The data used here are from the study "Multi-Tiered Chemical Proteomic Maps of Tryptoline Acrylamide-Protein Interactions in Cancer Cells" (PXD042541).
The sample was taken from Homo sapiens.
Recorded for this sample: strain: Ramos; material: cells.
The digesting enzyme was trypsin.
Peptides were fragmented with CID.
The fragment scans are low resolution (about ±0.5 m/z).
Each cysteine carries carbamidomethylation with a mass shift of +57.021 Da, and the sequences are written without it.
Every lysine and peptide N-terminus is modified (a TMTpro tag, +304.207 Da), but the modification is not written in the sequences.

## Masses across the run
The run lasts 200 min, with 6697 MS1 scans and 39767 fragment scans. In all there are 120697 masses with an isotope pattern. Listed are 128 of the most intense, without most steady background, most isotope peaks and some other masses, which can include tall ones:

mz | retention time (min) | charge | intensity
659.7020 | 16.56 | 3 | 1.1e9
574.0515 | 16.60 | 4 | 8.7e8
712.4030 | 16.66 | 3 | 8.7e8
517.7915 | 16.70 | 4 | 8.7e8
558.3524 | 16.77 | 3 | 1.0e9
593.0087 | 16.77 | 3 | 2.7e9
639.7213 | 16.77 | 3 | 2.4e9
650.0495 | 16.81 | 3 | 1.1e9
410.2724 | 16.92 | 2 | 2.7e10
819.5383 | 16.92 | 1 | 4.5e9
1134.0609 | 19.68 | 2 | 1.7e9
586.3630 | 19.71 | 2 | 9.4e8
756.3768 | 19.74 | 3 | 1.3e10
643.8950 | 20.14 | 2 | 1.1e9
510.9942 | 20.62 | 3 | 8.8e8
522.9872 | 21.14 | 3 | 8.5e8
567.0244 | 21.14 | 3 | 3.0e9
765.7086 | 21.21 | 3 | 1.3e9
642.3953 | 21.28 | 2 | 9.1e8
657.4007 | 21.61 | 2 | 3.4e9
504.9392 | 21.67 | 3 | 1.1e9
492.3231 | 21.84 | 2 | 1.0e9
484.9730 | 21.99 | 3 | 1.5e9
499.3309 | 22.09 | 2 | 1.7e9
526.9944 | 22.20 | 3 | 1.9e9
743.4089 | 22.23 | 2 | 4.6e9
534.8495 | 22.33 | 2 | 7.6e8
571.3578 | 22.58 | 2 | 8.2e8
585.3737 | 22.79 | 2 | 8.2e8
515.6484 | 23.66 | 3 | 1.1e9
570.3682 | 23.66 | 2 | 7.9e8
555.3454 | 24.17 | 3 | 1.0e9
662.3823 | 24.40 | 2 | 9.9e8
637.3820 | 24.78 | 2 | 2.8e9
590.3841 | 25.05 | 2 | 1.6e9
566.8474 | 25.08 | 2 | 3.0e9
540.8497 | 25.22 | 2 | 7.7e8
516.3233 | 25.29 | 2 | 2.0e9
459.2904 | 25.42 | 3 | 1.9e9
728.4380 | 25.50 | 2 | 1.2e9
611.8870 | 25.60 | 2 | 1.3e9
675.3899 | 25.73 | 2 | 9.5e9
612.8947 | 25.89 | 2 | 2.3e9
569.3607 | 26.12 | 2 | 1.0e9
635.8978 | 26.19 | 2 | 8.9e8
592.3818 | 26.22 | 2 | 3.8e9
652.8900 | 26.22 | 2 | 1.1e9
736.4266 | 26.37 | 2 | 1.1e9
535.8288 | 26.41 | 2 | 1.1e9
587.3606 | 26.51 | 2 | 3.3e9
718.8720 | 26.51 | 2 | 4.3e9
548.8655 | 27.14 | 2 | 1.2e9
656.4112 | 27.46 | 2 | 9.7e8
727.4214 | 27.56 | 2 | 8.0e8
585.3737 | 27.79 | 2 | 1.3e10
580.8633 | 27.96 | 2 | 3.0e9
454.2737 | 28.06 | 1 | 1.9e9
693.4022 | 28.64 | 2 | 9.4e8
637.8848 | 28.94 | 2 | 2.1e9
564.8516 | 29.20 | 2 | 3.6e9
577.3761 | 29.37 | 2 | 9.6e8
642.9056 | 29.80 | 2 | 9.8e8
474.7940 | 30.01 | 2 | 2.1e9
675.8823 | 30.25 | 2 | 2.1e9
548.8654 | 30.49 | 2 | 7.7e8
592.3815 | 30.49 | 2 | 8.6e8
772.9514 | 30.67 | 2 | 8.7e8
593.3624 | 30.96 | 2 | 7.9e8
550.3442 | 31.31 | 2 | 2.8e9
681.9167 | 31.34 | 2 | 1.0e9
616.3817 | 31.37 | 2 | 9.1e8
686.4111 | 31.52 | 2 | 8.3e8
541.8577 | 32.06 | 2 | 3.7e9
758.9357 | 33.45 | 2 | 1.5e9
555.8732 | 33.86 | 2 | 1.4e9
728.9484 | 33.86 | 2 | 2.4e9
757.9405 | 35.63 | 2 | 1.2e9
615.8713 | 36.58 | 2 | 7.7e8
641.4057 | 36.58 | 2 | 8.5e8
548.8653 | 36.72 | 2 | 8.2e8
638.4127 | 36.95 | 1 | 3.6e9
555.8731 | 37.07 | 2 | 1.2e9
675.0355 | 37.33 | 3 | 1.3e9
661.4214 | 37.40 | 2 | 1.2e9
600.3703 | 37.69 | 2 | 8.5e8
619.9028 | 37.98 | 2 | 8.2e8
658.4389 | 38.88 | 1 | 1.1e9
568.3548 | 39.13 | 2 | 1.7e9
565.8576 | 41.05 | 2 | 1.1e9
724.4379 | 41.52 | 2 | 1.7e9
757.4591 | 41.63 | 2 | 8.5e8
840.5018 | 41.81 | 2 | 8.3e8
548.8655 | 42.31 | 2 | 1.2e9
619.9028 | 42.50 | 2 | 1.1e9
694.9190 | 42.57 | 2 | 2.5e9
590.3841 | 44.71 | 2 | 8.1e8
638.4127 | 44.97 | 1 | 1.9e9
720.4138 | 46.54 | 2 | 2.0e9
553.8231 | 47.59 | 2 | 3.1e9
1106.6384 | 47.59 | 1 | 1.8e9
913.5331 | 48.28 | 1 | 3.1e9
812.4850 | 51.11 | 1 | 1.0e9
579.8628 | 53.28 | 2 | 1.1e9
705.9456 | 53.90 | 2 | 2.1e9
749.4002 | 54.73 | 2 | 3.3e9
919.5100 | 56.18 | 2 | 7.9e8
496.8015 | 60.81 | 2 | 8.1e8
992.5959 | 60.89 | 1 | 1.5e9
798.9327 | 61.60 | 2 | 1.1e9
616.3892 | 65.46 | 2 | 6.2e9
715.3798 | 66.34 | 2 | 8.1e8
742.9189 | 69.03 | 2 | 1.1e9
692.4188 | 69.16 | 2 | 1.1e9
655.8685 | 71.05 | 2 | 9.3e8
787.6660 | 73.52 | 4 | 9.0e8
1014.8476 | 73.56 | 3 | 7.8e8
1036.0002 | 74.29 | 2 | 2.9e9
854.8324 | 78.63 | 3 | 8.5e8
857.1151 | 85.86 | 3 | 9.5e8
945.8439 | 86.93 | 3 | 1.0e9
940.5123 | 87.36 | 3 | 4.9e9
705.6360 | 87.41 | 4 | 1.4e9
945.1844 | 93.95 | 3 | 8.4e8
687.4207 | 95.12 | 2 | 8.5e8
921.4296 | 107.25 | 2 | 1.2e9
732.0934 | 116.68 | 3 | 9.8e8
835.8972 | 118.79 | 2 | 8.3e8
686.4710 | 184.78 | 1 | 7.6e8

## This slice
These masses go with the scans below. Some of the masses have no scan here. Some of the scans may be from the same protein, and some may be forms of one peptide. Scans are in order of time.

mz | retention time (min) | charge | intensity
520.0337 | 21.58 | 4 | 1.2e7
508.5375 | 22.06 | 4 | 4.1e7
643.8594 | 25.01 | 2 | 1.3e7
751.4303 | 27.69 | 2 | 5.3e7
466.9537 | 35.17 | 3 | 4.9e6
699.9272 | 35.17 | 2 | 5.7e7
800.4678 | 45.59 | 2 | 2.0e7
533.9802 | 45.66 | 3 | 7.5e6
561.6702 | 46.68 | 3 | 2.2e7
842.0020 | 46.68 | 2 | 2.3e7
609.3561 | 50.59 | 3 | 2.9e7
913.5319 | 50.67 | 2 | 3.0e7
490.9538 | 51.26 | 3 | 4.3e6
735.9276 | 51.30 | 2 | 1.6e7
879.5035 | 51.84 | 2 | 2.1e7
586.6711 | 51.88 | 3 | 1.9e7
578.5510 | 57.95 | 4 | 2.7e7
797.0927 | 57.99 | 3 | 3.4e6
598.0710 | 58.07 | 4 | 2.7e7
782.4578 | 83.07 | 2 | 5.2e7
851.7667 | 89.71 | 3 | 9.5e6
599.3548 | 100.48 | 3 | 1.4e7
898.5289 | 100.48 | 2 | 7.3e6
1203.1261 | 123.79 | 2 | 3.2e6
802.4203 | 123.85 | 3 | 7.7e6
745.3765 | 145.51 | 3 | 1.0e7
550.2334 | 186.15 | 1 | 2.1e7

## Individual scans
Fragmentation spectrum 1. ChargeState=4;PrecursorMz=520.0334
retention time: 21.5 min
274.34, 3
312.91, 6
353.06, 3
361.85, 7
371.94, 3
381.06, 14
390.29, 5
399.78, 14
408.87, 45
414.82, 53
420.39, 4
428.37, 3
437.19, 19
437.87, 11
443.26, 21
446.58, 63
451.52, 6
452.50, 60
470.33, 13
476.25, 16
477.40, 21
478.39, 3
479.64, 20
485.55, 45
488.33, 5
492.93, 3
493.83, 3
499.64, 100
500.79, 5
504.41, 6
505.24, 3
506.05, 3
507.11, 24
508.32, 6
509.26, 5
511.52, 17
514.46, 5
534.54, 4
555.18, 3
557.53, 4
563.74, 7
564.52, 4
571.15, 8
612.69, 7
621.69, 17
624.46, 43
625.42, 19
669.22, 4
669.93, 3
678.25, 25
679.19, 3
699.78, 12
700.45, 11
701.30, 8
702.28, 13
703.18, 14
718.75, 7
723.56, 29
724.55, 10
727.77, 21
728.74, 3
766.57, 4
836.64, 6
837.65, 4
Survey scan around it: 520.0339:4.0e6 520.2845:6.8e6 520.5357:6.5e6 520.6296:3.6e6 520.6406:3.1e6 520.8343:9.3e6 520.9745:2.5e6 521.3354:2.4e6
ID: LRDEGHQTLVFSQSR (0.95)
From: DNA excision repair protein ERCC-6-like (ERCC6L, Q2NKX8)
Assigned peaks:
| m/z | ion |
|---|---|
| 390.29 | y3 |
| 414.82 | b8^3 |
| 452.50 | b9^3 |
| 477.40 | y4 |
| 478.39 | y4 13C |
| 485.55 | b10^3 |
| 507.11 | b6^2 |
| 621.69 | b8^2 or y11-H2O^2 |
| 624.46 | y5 |
| 625.42 | y5 13C |
| 678.25 | b9^2 |
| 723.56 | y6 |
| 724.55 | y6 13C |
| 727.77 | b10^2 |
| 836.64 | y7 |

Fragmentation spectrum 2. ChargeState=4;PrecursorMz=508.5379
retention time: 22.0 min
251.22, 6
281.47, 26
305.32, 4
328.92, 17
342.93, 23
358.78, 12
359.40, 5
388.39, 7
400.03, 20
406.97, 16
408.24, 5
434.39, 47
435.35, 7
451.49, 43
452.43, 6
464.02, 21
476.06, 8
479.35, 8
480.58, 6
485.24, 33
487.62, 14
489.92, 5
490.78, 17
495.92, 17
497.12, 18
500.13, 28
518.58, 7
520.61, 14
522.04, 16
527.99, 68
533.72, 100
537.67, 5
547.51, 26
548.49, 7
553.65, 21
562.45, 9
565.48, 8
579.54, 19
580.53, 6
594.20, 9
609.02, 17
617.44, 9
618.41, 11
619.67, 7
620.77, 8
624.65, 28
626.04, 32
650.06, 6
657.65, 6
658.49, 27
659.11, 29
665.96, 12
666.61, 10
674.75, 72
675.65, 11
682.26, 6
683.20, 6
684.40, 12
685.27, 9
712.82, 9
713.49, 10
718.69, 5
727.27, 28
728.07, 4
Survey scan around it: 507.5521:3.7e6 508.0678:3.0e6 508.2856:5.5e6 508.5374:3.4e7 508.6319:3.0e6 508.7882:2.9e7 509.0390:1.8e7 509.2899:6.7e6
ID: ELHNQLFEHQK (0.99)
From: DNA excision repair protein ERCC-6-like (ERCC6L, Q2NKX8)
Assigned peaks:
| m/z | ion |
|---|---|
| 342.93 | b3^2 |
| 400.03 | b4^2 |
| 434.39 | b1 |
| 435.35 | b1 13C |
| 451.49 | y1 |
| 452.43 | y1 13C |
| 464.02 | b5^2 |
| 485.24 | b9^3 |
| 497.12 | y5^2 |
| 520.61 | b6^2 |
| 527.99 | b10^3 |
| 533.72 | y10^3 |
| 547.51 | b2 |
| 548.49 | b2 13C |
| 553.65 | y6^2 |
| 579.54 | y2 |
| 580.53 | y2 13C |
| 594.20 | b7^2 |
| 617.44 | y7^2 |
| 658.49 | b8^2 |
| 674.75 | y8^2 |
| 684.40 | b3 |
| 727.27 | b9^2 |

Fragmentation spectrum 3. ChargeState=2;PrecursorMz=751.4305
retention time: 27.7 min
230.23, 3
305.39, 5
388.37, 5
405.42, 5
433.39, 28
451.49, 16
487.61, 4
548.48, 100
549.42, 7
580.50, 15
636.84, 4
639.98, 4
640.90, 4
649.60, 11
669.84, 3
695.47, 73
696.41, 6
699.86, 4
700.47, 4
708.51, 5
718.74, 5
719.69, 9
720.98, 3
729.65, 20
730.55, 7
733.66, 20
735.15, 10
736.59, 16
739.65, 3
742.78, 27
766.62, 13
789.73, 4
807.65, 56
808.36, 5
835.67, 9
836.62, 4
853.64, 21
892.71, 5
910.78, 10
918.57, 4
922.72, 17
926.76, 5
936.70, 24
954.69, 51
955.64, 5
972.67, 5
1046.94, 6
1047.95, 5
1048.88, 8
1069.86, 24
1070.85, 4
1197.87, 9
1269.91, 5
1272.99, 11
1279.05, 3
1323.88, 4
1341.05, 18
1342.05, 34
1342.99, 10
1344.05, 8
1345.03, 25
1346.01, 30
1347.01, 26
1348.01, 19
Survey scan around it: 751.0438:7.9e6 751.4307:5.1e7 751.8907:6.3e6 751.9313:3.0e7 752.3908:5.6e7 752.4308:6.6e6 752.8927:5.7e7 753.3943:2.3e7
ID: QFDASTPK (0.99)
From: DNA excision repair protein ERCC-6-like (ERCC6L, Q2NKX8)
Assigned peaks:
| m/z | ion |
|---|---|
| 405.42 | a1 |
| 433.39 | b1 |
| 451.49 | y1 |
| 548.48 | y2 |
| 549.42 | y2 13C |
| 580.50 | b2 |
| 649.60 | y3 |
| 695.47 | b3 |
| 696.41 | b3 13C |
| 718.74 | y4-H2O |
| 736.59 | y4 |
| 742.78 | p-H2O^2 |
| 766.62 | b4 |
| 789.73 | y5-H2O |
| 807.65 | y5 |
| 835.67 | b5-H2O |
| 853.64 | b5 |
| 922.72 | y6 |
| 936.70 | b6-H2O |
| 954.69 | b6 |
| 955.64 | b6 13C |
| 1069.86 | y7 |
| 1070.85 | y7 13C |

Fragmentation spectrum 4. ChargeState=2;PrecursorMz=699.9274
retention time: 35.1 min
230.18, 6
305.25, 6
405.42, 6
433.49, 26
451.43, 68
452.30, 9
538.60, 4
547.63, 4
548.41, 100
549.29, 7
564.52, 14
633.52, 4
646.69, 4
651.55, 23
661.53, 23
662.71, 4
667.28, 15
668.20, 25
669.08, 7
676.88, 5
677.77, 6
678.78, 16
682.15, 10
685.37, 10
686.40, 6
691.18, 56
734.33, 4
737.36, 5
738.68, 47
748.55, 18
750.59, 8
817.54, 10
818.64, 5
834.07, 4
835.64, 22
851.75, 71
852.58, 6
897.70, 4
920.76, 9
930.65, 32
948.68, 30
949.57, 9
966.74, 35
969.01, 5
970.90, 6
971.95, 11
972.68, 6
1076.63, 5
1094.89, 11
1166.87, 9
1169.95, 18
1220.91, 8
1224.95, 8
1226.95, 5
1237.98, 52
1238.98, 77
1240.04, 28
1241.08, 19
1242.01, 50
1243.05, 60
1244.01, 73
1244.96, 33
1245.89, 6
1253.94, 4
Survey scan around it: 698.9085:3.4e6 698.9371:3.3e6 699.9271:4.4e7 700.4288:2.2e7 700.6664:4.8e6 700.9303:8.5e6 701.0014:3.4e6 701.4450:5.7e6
ID: QDLSSIK (0.99)
From: DNA excision repair protein ERCC-6-like (ERCC6L, Q2NKX8)
Assigned peaks:
| m/z | ion |
|---|---|
| 405.42 | a1 |
| 433.49 | b1 or y1-H2O |
| 451.43 | y1 |
| 452.30 | y1 13C |
| 547.63 | y2-NH3 |
| 548.41 | b2 |
| 549.29 | b2 13C |
| 564.52 | y2 |
| 651.55 | y3 |
| 661.53 | b3 |
| 662.71 | b3 13C |
| 691.18 | p-H2O^2 |
| 738.68 | y4 |
| 748.55 | b4 |
| 817.54 | b5-H2O |
| 835.64 | b5 |
| 851.75 | y5 |
| 852.58 | y5 13C |
| 930.65 | b6-H2O |
| 948.68 | b6 |
| 949.57 | b6 13C |
| 966.74 | y6 |

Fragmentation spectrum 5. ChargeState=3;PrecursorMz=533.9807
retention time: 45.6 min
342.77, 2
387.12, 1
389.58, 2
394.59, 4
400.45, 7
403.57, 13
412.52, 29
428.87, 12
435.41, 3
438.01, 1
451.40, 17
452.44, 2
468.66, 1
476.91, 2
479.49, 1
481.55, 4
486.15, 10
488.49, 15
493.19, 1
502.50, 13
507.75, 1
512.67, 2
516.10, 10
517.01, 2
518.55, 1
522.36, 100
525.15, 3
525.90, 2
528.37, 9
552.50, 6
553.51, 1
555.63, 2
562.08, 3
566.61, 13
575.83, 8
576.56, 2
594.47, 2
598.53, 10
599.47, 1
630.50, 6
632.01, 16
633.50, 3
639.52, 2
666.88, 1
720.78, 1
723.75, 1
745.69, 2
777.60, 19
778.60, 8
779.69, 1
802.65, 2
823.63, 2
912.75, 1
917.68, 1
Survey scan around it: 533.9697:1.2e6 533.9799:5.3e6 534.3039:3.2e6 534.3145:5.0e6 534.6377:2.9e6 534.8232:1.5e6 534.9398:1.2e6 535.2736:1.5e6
ID: EPVFPSSTK (0.98)
From: DNA excision repair protein ERCC-6-like (ERCC6L, Q2NKX8)
Assigned peaks:
| m/z | ion |
|---|---|
| 389.58 | b4^2 |
| 403.57 | y5-H2O^2 |
| 412.52 | y5^2 |
| 428.87 | b5-H2O^2 |
| 451.40 | y1 |
| 452.44 | y1 13C |
| 476.91 | y6-H2O^2 |
| 481.55 | b6^2 |
| 486.15 | y6^2 |
| 516.10 | b7-H2O^2 |
| 525.15 | b7^2 |
| 528.37 | p-H2O^3 |
| 552.50 | y2 |
| 553.51 | y2 13C |
| 566.61 | b8-H2O^2 |
| 630.50 | b3 |
| 777.60 | b4 |
| 778.60 | b4 13C |

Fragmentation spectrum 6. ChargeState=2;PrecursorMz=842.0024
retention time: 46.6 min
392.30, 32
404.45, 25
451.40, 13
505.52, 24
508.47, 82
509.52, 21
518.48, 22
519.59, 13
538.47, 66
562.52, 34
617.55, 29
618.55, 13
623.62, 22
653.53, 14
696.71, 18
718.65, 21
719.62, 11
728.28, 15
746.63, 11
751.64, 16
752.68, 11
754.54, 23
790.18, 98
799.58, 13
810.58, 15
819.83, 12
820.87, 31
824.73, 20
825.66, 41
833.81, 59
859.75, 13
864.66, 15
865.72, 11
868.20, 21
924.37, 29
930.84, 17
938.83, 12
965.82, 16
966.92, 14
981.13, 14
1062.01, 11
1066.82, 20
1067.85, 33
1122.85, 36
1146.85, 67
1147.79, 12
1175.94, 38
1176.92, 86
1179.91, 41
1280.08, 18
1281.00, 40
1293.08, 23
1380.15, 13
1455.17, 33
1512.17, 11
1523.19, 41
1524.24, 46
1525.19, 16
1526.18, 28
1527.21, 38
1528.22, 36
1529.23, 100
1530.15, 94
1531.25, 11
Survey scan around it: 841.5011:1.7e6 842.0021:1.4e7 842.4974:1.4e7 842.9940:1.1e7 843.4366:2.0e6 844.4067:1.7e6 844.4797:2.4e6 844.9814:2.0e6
ID: VNVTTLQDGK (0.99)
From: DNA excision repair protein ERCC-6-like (ERCC6L, Q2NKX8)
Assigned peaks:
| m/z | ion |
|---|---|
| 404.45 | b1 |
| 451.40 | y1 |
| 508.47 | y2 |
| 509.52 | y2 13C |
| 518.48 | b2 |
| 617.55 | b3 |
| 618.55 | b3 13C |
| 623.62 | y3 |
| 718.65 | b4 |
| 719.62 | b4 13C |
| 751.64 | y4 |
| 864.66 | y5 |
| 965.82 | y6 |
| 1066.82 | y7 |
| 1175.94 | b8 |
| 1280.08 | y9 |

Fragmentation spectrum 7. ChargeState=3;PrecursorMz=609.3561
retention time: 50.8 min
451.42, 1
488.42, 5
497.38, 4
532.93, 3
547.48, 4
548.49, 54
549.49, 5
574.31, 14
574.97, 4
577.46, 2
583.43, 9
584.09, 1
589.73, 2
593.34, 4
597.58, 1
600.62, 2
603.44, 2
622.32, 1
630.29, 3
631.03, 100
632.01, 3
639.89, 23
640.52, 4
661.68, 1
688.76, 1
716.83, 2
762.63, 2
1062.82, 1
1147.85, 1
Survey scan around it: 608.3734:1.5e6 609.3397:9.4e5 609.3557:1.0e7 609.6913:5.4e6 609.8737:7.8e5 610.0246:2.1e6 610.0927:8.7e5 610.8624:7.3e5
ID: GTGSADSIATLPK (0.90)
From: DNA excision repair protein ERCC-6-like (ERCC6L, Q2NKX8)
Assigned peaks:
| m/z | ion |
|---|---|
| 488.42 | b8-H2O^2 |
| 497.38 | b8^2 |
| 532.93 | b9^2 |
| 548.49 | y2 |
| 549.49 | y2 13C |
| 574.31 | b10-H2O^2 |
| 583.43 | b10^2 |
| 631.03 | b11-H2O^2 |
| 639.89 | b11^2 |

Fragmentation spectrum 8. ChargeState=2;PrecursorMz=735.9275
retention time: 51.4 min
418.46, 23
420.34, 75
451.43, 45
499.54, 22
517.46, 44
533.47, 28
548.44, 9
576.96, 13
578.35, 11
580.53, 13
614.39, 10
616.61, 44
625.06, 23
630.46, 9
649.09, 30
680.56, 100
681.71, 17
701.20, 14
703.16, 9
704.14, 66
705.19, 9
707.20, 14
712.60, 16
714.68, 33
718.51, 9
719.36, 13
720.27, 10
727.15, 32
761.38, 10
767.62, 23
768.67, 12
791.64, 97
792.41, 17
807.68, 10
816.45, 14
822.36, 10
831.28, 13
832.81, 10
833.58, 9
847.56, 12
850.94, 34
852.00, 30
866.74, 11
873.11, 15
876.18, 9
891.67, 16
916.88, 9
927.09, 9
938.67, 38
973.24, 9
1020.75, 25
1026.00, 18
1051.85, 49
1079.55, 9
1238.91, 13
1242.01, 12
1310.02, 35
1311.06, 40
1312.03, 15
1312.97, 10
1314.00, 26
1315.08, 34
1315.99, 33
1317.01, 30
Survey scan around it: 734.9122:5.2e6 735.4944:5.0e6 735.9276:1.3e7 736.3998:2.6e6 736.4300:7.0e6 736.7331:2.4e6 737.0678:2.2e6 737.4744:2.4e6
ID: DIFPNEK (0.95)
From: DNA excision repair protein ERCC-6-like (ERCC6L, Q2NKX8)
Assigned peaks:
| m/z | ion |
|---|---|
| 420.34 | b1 |
| 451.43 | y1 |
| 533.47 | b2 |
| 580.53 | y2 |
| 680.56 | b3 |
| 681.71 | b3 13C |
| 727.15 | p-H2O^2 |
| 791.64 | y4 |
| 891.67 | b5 |
| 938.67 | y5 |
| 1020.75 | b6 |
| 1051.85 | y6 |

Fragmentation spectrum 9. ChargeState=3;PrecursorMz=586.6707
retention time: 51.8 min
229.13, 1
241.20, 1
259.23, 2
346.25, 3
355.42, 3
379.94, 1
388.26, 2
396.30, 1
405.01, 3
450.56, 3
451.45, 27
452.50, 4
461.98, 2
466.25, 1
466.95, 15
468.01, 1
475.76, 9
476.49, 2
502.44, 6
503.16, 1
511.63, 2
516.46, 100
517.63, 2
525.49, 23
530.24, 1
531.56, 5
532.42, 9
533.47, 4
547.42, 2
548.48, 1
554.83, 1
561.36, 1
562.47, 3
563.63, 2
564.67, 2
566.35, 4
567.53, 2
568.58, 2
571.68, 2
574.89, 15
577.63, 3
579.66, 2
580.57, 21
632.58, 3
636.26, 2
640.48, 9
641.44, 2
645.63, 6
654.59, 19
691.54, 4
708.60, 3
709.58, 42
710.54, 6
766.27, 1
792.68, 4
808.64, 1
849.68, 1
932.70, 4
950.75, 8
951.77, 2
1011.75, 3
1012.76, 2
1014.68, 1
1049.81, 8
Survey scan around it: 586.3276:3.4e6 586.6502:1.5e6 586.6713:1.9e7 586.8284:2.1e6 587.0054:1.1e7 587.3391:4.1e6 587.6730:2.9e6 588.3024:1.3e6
ID: LITCGTVEEK (0.99)
From: DNA excision repair protein ERCC-6-like (ERCC6L, Q2NKX8)
Assigned peaks:
| m/z | ion |
|---|---|
| 355.42 | y3^2 |
| 405.01 | y4^2 |
| 451.45 | y1 |
| 452.50 | y1 13C |
| 466.95 | b6-H2O^2 |
| 475.76 | b6^2 or y6-NH3^2 |
| 516.46 | b7-H2O^2 |
| 525.49 | b7^2 |
| 531.56 | b2 |
| 562.47 | y2-H2O |
| 580.57 | y2 |
| 632.58 | b3 |
| 645.63 | b9-H2O^2 |
| 654.59 | b9^2 |
| 691.54 | y3-H2O |
| 709.58 | y3 |
| 710.54 | y3 13C |
| 792.68 | b4 |
| 849.68 | b5 |
| 932.70 | b6-H2O |
| 950.75 | b6 |
| 951.77 | b6 13C |
| 1049.81 | b7 |

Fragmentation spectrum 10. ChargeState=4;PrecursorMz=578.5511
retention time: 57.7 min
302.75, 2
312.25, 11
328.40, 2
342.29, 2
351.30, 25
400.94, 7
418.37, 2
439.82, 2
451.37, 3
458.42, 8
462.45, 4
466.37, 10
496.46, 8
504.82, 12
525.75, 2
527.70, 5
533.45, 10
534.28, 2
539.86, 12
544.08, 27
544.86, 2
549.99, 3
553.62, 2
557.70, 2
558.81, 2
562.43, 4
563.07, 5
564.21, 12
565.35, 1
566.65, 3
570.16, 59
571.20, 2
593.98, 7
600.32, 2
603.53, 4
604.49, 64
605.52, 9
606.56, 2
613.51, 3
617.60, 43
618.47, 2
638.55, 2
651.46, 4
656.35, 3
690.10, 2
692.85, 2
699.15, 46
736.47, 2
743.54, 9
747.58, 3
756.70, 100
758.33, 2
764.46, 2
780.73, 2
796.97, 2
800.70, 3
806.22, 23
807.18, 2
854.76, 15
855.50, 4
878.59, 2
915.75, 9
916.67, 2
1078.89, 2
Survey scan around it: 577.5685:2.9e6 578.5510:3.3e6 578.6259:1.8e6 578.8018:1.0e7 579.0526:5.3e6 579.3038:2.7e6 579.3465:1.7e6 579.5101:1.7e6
ID: LDAPVDYFYRPETQHR (0.99)
From: General transcription factor 3C polypeptide 5 (GTF3C5, Q9Y5Q8)
Assigned peaks:
| m/z | ion |
|---|---|
| 312.25 | y2 |
| 351.30 | b4^2 |
| 462.45 | y7^2 |
| 466.37 | y10^3 |
| 504.82 | y11^3 |
| 533.45 | b2 |
| 534.28 | b2 13C |
| 539.86 | b7^2 |
| 544.08 | y8^2 |
| 564.21 | y13-H2O^3 |
| 570.16 | y13^3 |
| 604.49 | b3 |
| 605.52 | b3 13C |
| 613.51 | b8^2 |
| 617.60 | y9^2 |
| 699.15 | y10^2 |
| 756.70 | y11^2 |
| 800.70 | b5 |
| 806.22 | y12^2 |
| 854.76 | y13^2 |
| 915.75 | b6 |
| 916.67 | b6 13C |

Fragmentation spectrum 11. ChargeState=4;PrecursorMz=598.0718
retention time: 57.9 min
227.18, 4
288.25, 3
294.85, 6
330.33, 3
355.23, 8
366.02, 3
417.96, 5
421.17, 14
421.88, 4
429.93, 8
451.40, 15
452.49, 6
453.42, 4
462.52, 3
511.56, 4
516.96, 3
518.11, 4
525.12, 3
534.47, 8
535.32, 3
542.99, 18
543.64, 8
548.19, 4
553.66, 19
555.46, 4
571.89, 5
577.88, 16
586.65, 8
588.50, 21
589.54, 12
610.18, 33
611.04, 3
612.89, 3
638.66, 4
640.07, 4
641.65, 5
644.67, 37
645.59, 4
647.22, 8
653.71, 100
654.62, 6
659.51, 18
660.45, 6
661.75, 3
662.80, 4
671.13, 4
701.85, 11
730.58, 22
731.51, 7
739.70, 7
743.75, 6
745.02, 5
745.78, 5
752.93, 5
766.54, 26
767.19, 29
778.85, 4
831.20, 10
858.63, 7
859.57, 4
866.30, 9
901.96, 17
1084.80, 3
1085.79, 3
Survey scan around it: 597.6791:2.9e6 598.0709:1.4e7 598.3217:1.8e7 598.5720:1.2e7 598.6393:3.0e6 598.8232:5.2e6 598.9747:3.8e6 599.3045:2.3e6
ID: RFPEAEALSPEQAAHYLR (0.99)
From: DNA excision repair protein ERCC-6-like (ERCC6L, Q2NKX8)
Assigned peaks:
| m/z | ion |
|---|---|
| 288.25 | y2 |
| 294.85 | y4^2 |
| 330.33 | y5^2 |
| 429.93 | y7^2 |
| 451.40 | y3 |
| 452.49 | y3 13C |
| 542.99 | y9^2 |
| 553.66 | b7^2 |
| 586.65 | y10^2 |
| 588.50 | y4 |
| 610.18 | b8^2 |
| 644.67 | b9-H2O^2 |
| 647.22 | b15^3 |
| 653.71 | b9^2 |
| 659.51 | y5 |
| 660.45 | y5 13C |
| 701.85 | b16^3 or b10^2 |
| 730.58 | y6 |
| 731.51 | y6 13C |
| 766.54 | b11^2 |
| 858.63 | y7 |
| 859.57 | y7 13C |
| 866.30 | b13^2 |
| 901.96 | b14^2 |
| 1084.80 | y9 |
| 1085.79 | y9 13C |

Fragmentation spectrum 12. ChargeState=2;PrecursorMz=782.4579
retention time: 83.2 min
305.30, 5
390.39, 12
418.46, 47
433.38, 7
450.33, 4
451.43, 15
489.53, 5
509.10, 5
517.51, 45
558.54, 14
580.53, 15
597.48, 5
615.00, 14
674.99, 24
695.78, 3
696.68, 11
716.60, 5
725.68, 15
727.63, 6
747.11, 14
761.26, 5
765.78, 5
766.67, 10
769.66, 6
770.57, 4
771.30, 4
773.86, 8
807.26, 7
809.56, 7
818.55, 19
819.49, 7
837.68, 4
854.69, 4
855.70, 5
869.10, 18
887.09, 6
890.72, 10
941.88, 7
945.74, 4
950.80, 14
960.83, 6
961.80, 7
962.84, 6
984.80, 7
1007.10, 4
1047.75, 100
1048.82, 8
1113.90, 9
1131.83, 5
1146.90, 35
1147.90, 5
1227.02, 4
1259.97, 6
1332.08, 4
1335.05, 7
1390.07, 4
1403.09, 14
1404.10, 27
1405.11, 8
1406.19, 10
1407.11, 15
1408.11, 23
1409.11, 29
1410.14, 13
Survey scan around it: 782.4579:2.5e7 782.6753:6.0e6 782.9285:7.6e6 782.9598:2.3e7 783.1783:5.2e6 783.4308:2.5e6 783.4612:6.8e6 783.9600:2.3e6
ID: LVPLQEEIYR (0.99)
From: DNA excision repair protein ERCC-6-like (ERCC6L, Q2NKX8)
Assigned peaks:
| m/z | ion |
|---|---|
| 390.39 | a1 |
| 418.46 | b1 |
| 433.38 | y3-H2O |
| 451.43 | y3 |
| 489.53 | a2 |
| 517.51 | b2 |
| 580.53 | y4 |
| 727.63 | b4 |
| 773.86 | p-H2O^2 |
| 855.70 | b5 |
| 950.80 | y7 |
| 984.80 | b6 |
| 1047.75 | y8 |
| 1048.82 | y8 13C |
| 1113.90 | b7 |
| 1146.90 | y9 |
| 1147.90 | y9 13C |
| 1227.02 | b8 |
| 1390.07 | b9 |

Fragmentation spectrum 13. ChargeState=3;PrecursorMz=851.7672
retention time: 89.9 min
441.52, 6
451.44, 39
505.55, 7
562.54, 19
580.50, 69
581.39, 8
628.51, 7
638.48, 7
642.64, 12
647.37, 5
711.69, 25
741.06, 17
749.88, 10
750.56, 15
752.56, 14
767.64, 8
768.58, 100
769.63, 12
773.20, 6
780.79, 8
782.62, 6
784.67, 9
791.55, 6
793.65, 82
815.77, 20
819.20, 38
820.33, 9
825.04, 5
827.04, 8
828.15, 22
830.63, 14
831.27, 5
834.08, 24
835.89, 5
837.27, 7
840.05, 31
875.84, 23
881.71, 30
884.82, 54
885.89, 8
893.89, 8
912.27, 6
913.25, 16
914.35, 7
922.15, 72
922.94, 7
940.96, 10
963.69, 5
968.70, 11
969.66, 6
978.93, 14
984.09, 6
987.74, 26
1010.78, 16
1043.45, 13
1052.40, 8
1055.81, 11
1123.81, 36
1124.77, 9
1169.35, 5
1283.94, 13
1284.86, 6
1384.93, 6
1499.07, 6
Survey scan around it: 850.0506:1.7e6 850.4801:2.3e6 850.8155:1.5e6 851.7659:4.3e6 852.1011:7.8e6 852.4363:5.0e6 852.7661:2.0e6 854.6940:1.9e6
ID: GFGSVEELCTNSSLGMEK (0.99)
From: DNA excision repair protein ERCC-6-like (ERCC6L, Q2NKX8)
Assigned peaks:
| m/z | ion |
|---|---|
| 451.44 | y1 |
| 562.54 | y2-H2O or b8^2 |
| 580.50 | y2 |
| 581.39 | y2 13C |
| 642.64 | b9^2 |
| 711.69 | y3 |
| 741.06 | b11-H2O^2 |
| 749.88 | b11^2 |
| 752.56 | b5 |
| 768.58 | y4 |
| 769.63 | y4 13C |
| 784.67 | b12-H2O^2 |
| 793.65 | b12^2 |
| 828.15 | b13-H2O^2 or y12-H2O^2 |
| 881.71 | y5 |
| 884.82 | b14-H2O^2 |
| 893.89 | b14^2 |
| 913.25 | b15-H2O^2 |
| 922.15 | b15^2 |
| 968.70 | y6 |
| 969.66 | y6 13C |
| 978.93 | b16-H2O^2 |
| 987.74 | b16^2 |
| 1010.78 | b7 |
| 1043.45 | b17-H2O^2 |
| 1052.40 | b17^2 |
| 1055.81 | y7 |
| 1123.81 | b8 |
| 1124.77 | b8 13C |
| 1283.94 | b9 |
| 1284.86 | b9 13C |
| 1384.93 | b10 |
| 1499.07 | b11 |

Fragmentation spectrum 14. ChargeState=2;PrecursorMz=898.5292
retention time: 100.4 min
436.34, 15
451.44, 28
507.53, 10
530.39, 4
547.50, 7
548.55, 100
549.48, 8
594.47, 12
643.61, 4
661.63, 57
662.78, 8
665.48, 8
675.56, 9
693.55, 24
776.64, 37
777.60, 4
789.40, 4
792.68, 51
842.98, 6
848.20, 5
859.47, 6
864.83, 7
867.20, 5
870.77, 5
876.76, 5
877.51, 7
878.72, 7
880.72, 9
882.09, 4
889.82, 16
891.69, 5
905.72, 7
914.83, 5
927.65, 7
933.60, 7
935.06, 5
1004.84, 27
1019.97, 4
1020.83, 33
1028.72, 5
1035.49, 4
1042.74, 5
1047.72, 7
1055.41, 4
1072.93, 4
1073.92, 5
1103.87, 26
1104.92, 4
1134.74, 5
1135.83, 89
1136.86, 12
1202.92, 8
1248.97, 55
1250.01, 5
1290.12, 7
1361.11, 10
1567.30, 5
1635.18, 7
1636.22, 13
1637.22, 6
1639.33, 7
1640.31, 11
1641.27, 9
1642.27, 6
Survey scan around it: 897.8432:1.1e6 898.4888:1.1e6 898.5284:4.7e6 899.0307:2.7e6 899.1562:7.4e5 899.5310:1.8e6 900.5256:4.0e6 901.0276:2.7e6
ID: MASVVIDDLPK (0.99)
From: DNA excision repair protein ERCC-6-like (ERCC6L, Q2NKX8)
Assigned peaks:
| m/z | ion |
|---|---|
| 436.34 | b1 |
| 451.44 | y1 |
| 507.53 | b2 |
| 548.55 | y2 |
| 549.48 | y2 13C |
| 594.47 | b3 |
| 643.61 | y3-H2O |
| 661.63 | y3 |
| 662.78 | y3 13C |
| 665.48 | a4 |
| 675.56 | b4-H2O |
| 693.55 | b4 |
| 776.64 | y4 |
| 777.60 | y4 13C |
| 792.68 | b5 |
| 889.82 | p-H2O^2 |
| 891.69 | y5 |
| 905.72 | b6 |
| 1004.84 | y6 |
| 1020.83 | b7 |
| 1103.87 | y7 |
| 1104.92 | y7 13C |
| 1135.83 | b8 |
| 1136.86 | b8 13C |
| 1202.92 | y8 |
| 1248.97 | b9 |
| 1250.01 | b9 13C |
| 1361.11 | y10 |

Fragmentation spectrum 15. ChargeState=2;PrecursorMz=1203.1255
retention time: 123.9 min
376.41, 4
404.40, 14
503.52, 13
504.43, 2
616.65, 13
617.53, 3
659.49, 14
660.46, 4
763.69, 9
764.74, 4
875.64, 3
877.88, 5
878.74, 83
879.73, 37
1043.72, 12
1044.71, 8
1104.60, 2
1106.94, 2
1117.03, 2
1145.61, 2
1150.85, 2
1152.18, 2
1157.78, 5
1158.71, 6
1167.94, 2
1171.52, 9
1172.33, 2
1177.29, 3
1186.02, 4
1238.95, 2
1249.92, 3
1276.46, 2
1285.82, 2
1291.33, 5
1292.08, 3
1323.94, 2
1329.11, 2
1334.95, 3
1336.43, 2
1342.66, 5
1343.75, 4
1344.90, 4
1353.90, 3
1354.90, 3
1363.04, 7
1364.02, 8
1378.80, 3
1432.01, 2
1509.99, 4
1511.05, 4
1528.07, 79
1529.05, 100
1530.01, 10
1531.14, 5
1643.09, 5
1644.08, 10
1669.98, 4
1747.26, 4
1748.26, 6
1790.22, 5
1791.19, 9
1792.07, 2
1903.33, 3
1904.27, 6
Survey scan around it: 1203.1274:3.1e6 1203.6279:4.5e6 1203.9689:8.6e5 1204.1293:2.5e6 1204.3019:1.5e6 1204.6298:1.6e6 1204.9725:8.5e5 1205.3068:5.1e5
ID: VVIFDPSWNPATDAQAVDR (0.99)
From: DNA excision repair protein ERCC-6-like (ERCC6L, Q2NKX8)
Assigned peaks:
| m/z | ion |
|---|---|
| 376.41 | a1 |
| 404.40 | b1 |
| 503.52 | b2 |
| 504.43 | b2 13C |
| 616.65 | b3 |
| 617.53 | b3 13C |
| 659.49 | y6 |
| 660.46 | y6 13C |
| 763.69 | b4 |
| 875.64 | y8 |
| 878.74 | b5 |
| 879.73 | b5 13C |
| 1043.72 | y10 |
| 1157.78 | y11 |
| 1334.95 | a9 |
| 1363.04 | b9 |
| 1432.01 | a10 |
| 1509.99 | y14-H2O |
| 1528.07 | y14 |

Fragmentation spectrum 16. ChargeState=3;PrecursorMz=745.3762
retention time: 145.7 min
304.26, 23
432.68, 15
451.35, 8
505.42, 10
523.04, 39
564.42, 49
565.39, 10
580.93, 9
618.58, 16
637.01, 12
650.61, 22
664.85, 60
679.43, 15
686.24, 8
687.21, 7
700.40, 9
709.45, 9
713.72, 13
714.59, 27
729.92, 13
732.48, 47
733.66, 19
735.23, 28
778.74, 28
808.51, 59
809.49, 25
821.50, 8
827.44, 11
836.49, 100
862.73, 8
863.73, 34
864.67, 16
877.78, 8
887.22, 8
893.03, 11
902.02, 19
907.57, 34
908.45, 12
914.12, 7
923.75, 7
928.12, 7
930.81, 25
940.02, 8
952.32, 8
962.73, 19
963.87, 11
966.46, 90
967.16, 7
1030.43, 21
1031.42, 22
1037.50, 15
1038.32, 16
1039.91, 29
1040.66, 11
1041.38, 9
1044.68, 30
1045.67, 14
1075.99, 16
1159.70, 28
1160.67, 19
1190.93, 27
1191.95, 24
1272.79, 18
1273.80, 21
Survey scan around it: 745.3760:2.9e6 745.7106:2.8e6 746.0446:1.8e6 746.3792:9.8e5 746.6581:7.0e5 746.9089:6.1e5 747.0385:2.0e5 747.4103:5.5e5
ID: SLINMVLDHVEDMEER (0.99)
From: DNA excision repair protein ERCC-6-like (ERCC6L, Q2NKX8)
Assigned peaks:
| m/z | ion |
|---|---|
| 304.26 | y2 |
| 505.42 | b2 |
| 523.04 | y8^2 |
| 564.42 | y4 |
| 565.39 | y4 13C |
| 618.58 | b3 |
| 637.01 | y10^2 |
| 664.85 | b9^2 |
| 679.43 | y5 |
| 732.48 | b4 |
| 733.66 | b4 13C |
| 778.74 | b11^2 |
| 808.51 | y6 |
| 809.49 | y6 13C |
| 863.73 | b5 |
| 864.67 | b5 13C |
| 907.57 | y7 |
| 908.45 | y7 13C |
| 962.73 | b6 |
| 963.87 | b6 13C |
| 966.46 | b14^2 |
| 1044.68 | y8 |
| 1045.67 | y8 13C |
| 1075.99 | b7 |
| 1159.70 | y9 |
| 1160.67 | y9 13C |
| 1190.93 | b8 |
| 1191.95 | b8 13C |
| 1272.79 | y10 |

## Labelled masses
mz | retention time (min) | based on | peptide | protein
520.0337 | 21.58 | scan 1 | LRDEGHQTLVFSQSR | ERCC6L
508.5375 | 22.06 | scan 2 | ELHNQLFEHQK | ERCC6L
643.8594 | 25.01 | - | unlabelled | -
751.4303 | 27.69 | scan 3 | QFDASTPK | ERCC6L
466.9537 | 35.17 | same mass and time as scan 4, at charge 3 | QDLSSIK | ERCC6L
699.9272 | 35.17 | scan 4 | QDLSSIK | ERCC6L
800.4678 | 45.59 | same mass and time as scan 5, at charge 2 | EPVFPSSTK | ERCC6L
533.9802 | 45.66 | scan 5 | EPVFPSSTK | ERCC6L
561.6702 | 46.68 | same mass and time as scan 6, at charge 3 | VNVTTLQDGK | ERCC6L
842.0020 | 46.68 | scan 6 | VNVTTLQDGK | ERCC6L
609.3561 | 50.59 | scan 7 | GTGSADSIATLPK | ERCC6L
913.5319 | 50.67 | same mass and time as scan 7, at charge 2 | GTGSADSIATLPK | ERCC6L
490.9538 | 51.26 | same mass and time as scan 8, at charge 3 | DIFPNEK | ERCC6L
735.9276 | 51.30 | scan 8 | DIFPNEK | ERCC6L
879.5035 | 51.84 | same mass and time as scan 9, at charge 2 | LITCGTVEEK | ERCC6L
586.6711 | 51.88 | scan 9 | LITCGTVEEK | ERCC6L
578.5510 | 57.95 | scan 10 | LDAPVDYFYRPETQHR | GTF3C5
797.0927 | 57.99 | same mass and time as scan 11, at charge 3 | RFPEAEALSPEQAAHYLR | ERCC6L
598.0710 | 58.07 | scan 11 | RFPEAEALSPEQAAHYLR | ERCC6L
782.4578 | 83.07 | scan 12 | LVPLQEEIYR | ERCC6L
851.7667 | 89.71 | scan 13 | GFGSVEELCTNSSLGMEK | ERCC6L
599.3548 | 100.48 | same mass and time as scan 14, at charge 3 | MASVVIDDLPK | ERCC6L
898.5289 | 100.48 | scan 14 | MASVVIDDLPK | ERCC6L
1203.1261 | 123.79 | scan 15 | VVIFDPSWNPATDAQAVDR | ERCC6L
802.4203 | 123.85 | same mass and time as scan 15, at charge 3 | VVIFDPSWNPATDAQAVDR | ERCC6L
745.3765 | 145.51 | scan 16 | SLINMVLDHVEDMEER | ERCC6L
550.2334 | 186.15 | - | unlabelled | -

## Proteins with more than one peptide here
- Scans 1, 2, 3, 4, 5, 6, 7, 8, 9, 11, 12, 13, 14, 15 and 16: 15 peptides of DNA excision repair protein ERCC-6-like (ERCC6L, Q2NKX8). These scans cover residues 6-23, 49-55, 91-101, 373-382, 472-486, 551-569, 584-593, 733-741, 772-782, 787-834, 1058-1065 and 1098-1113 of its 1250 residues.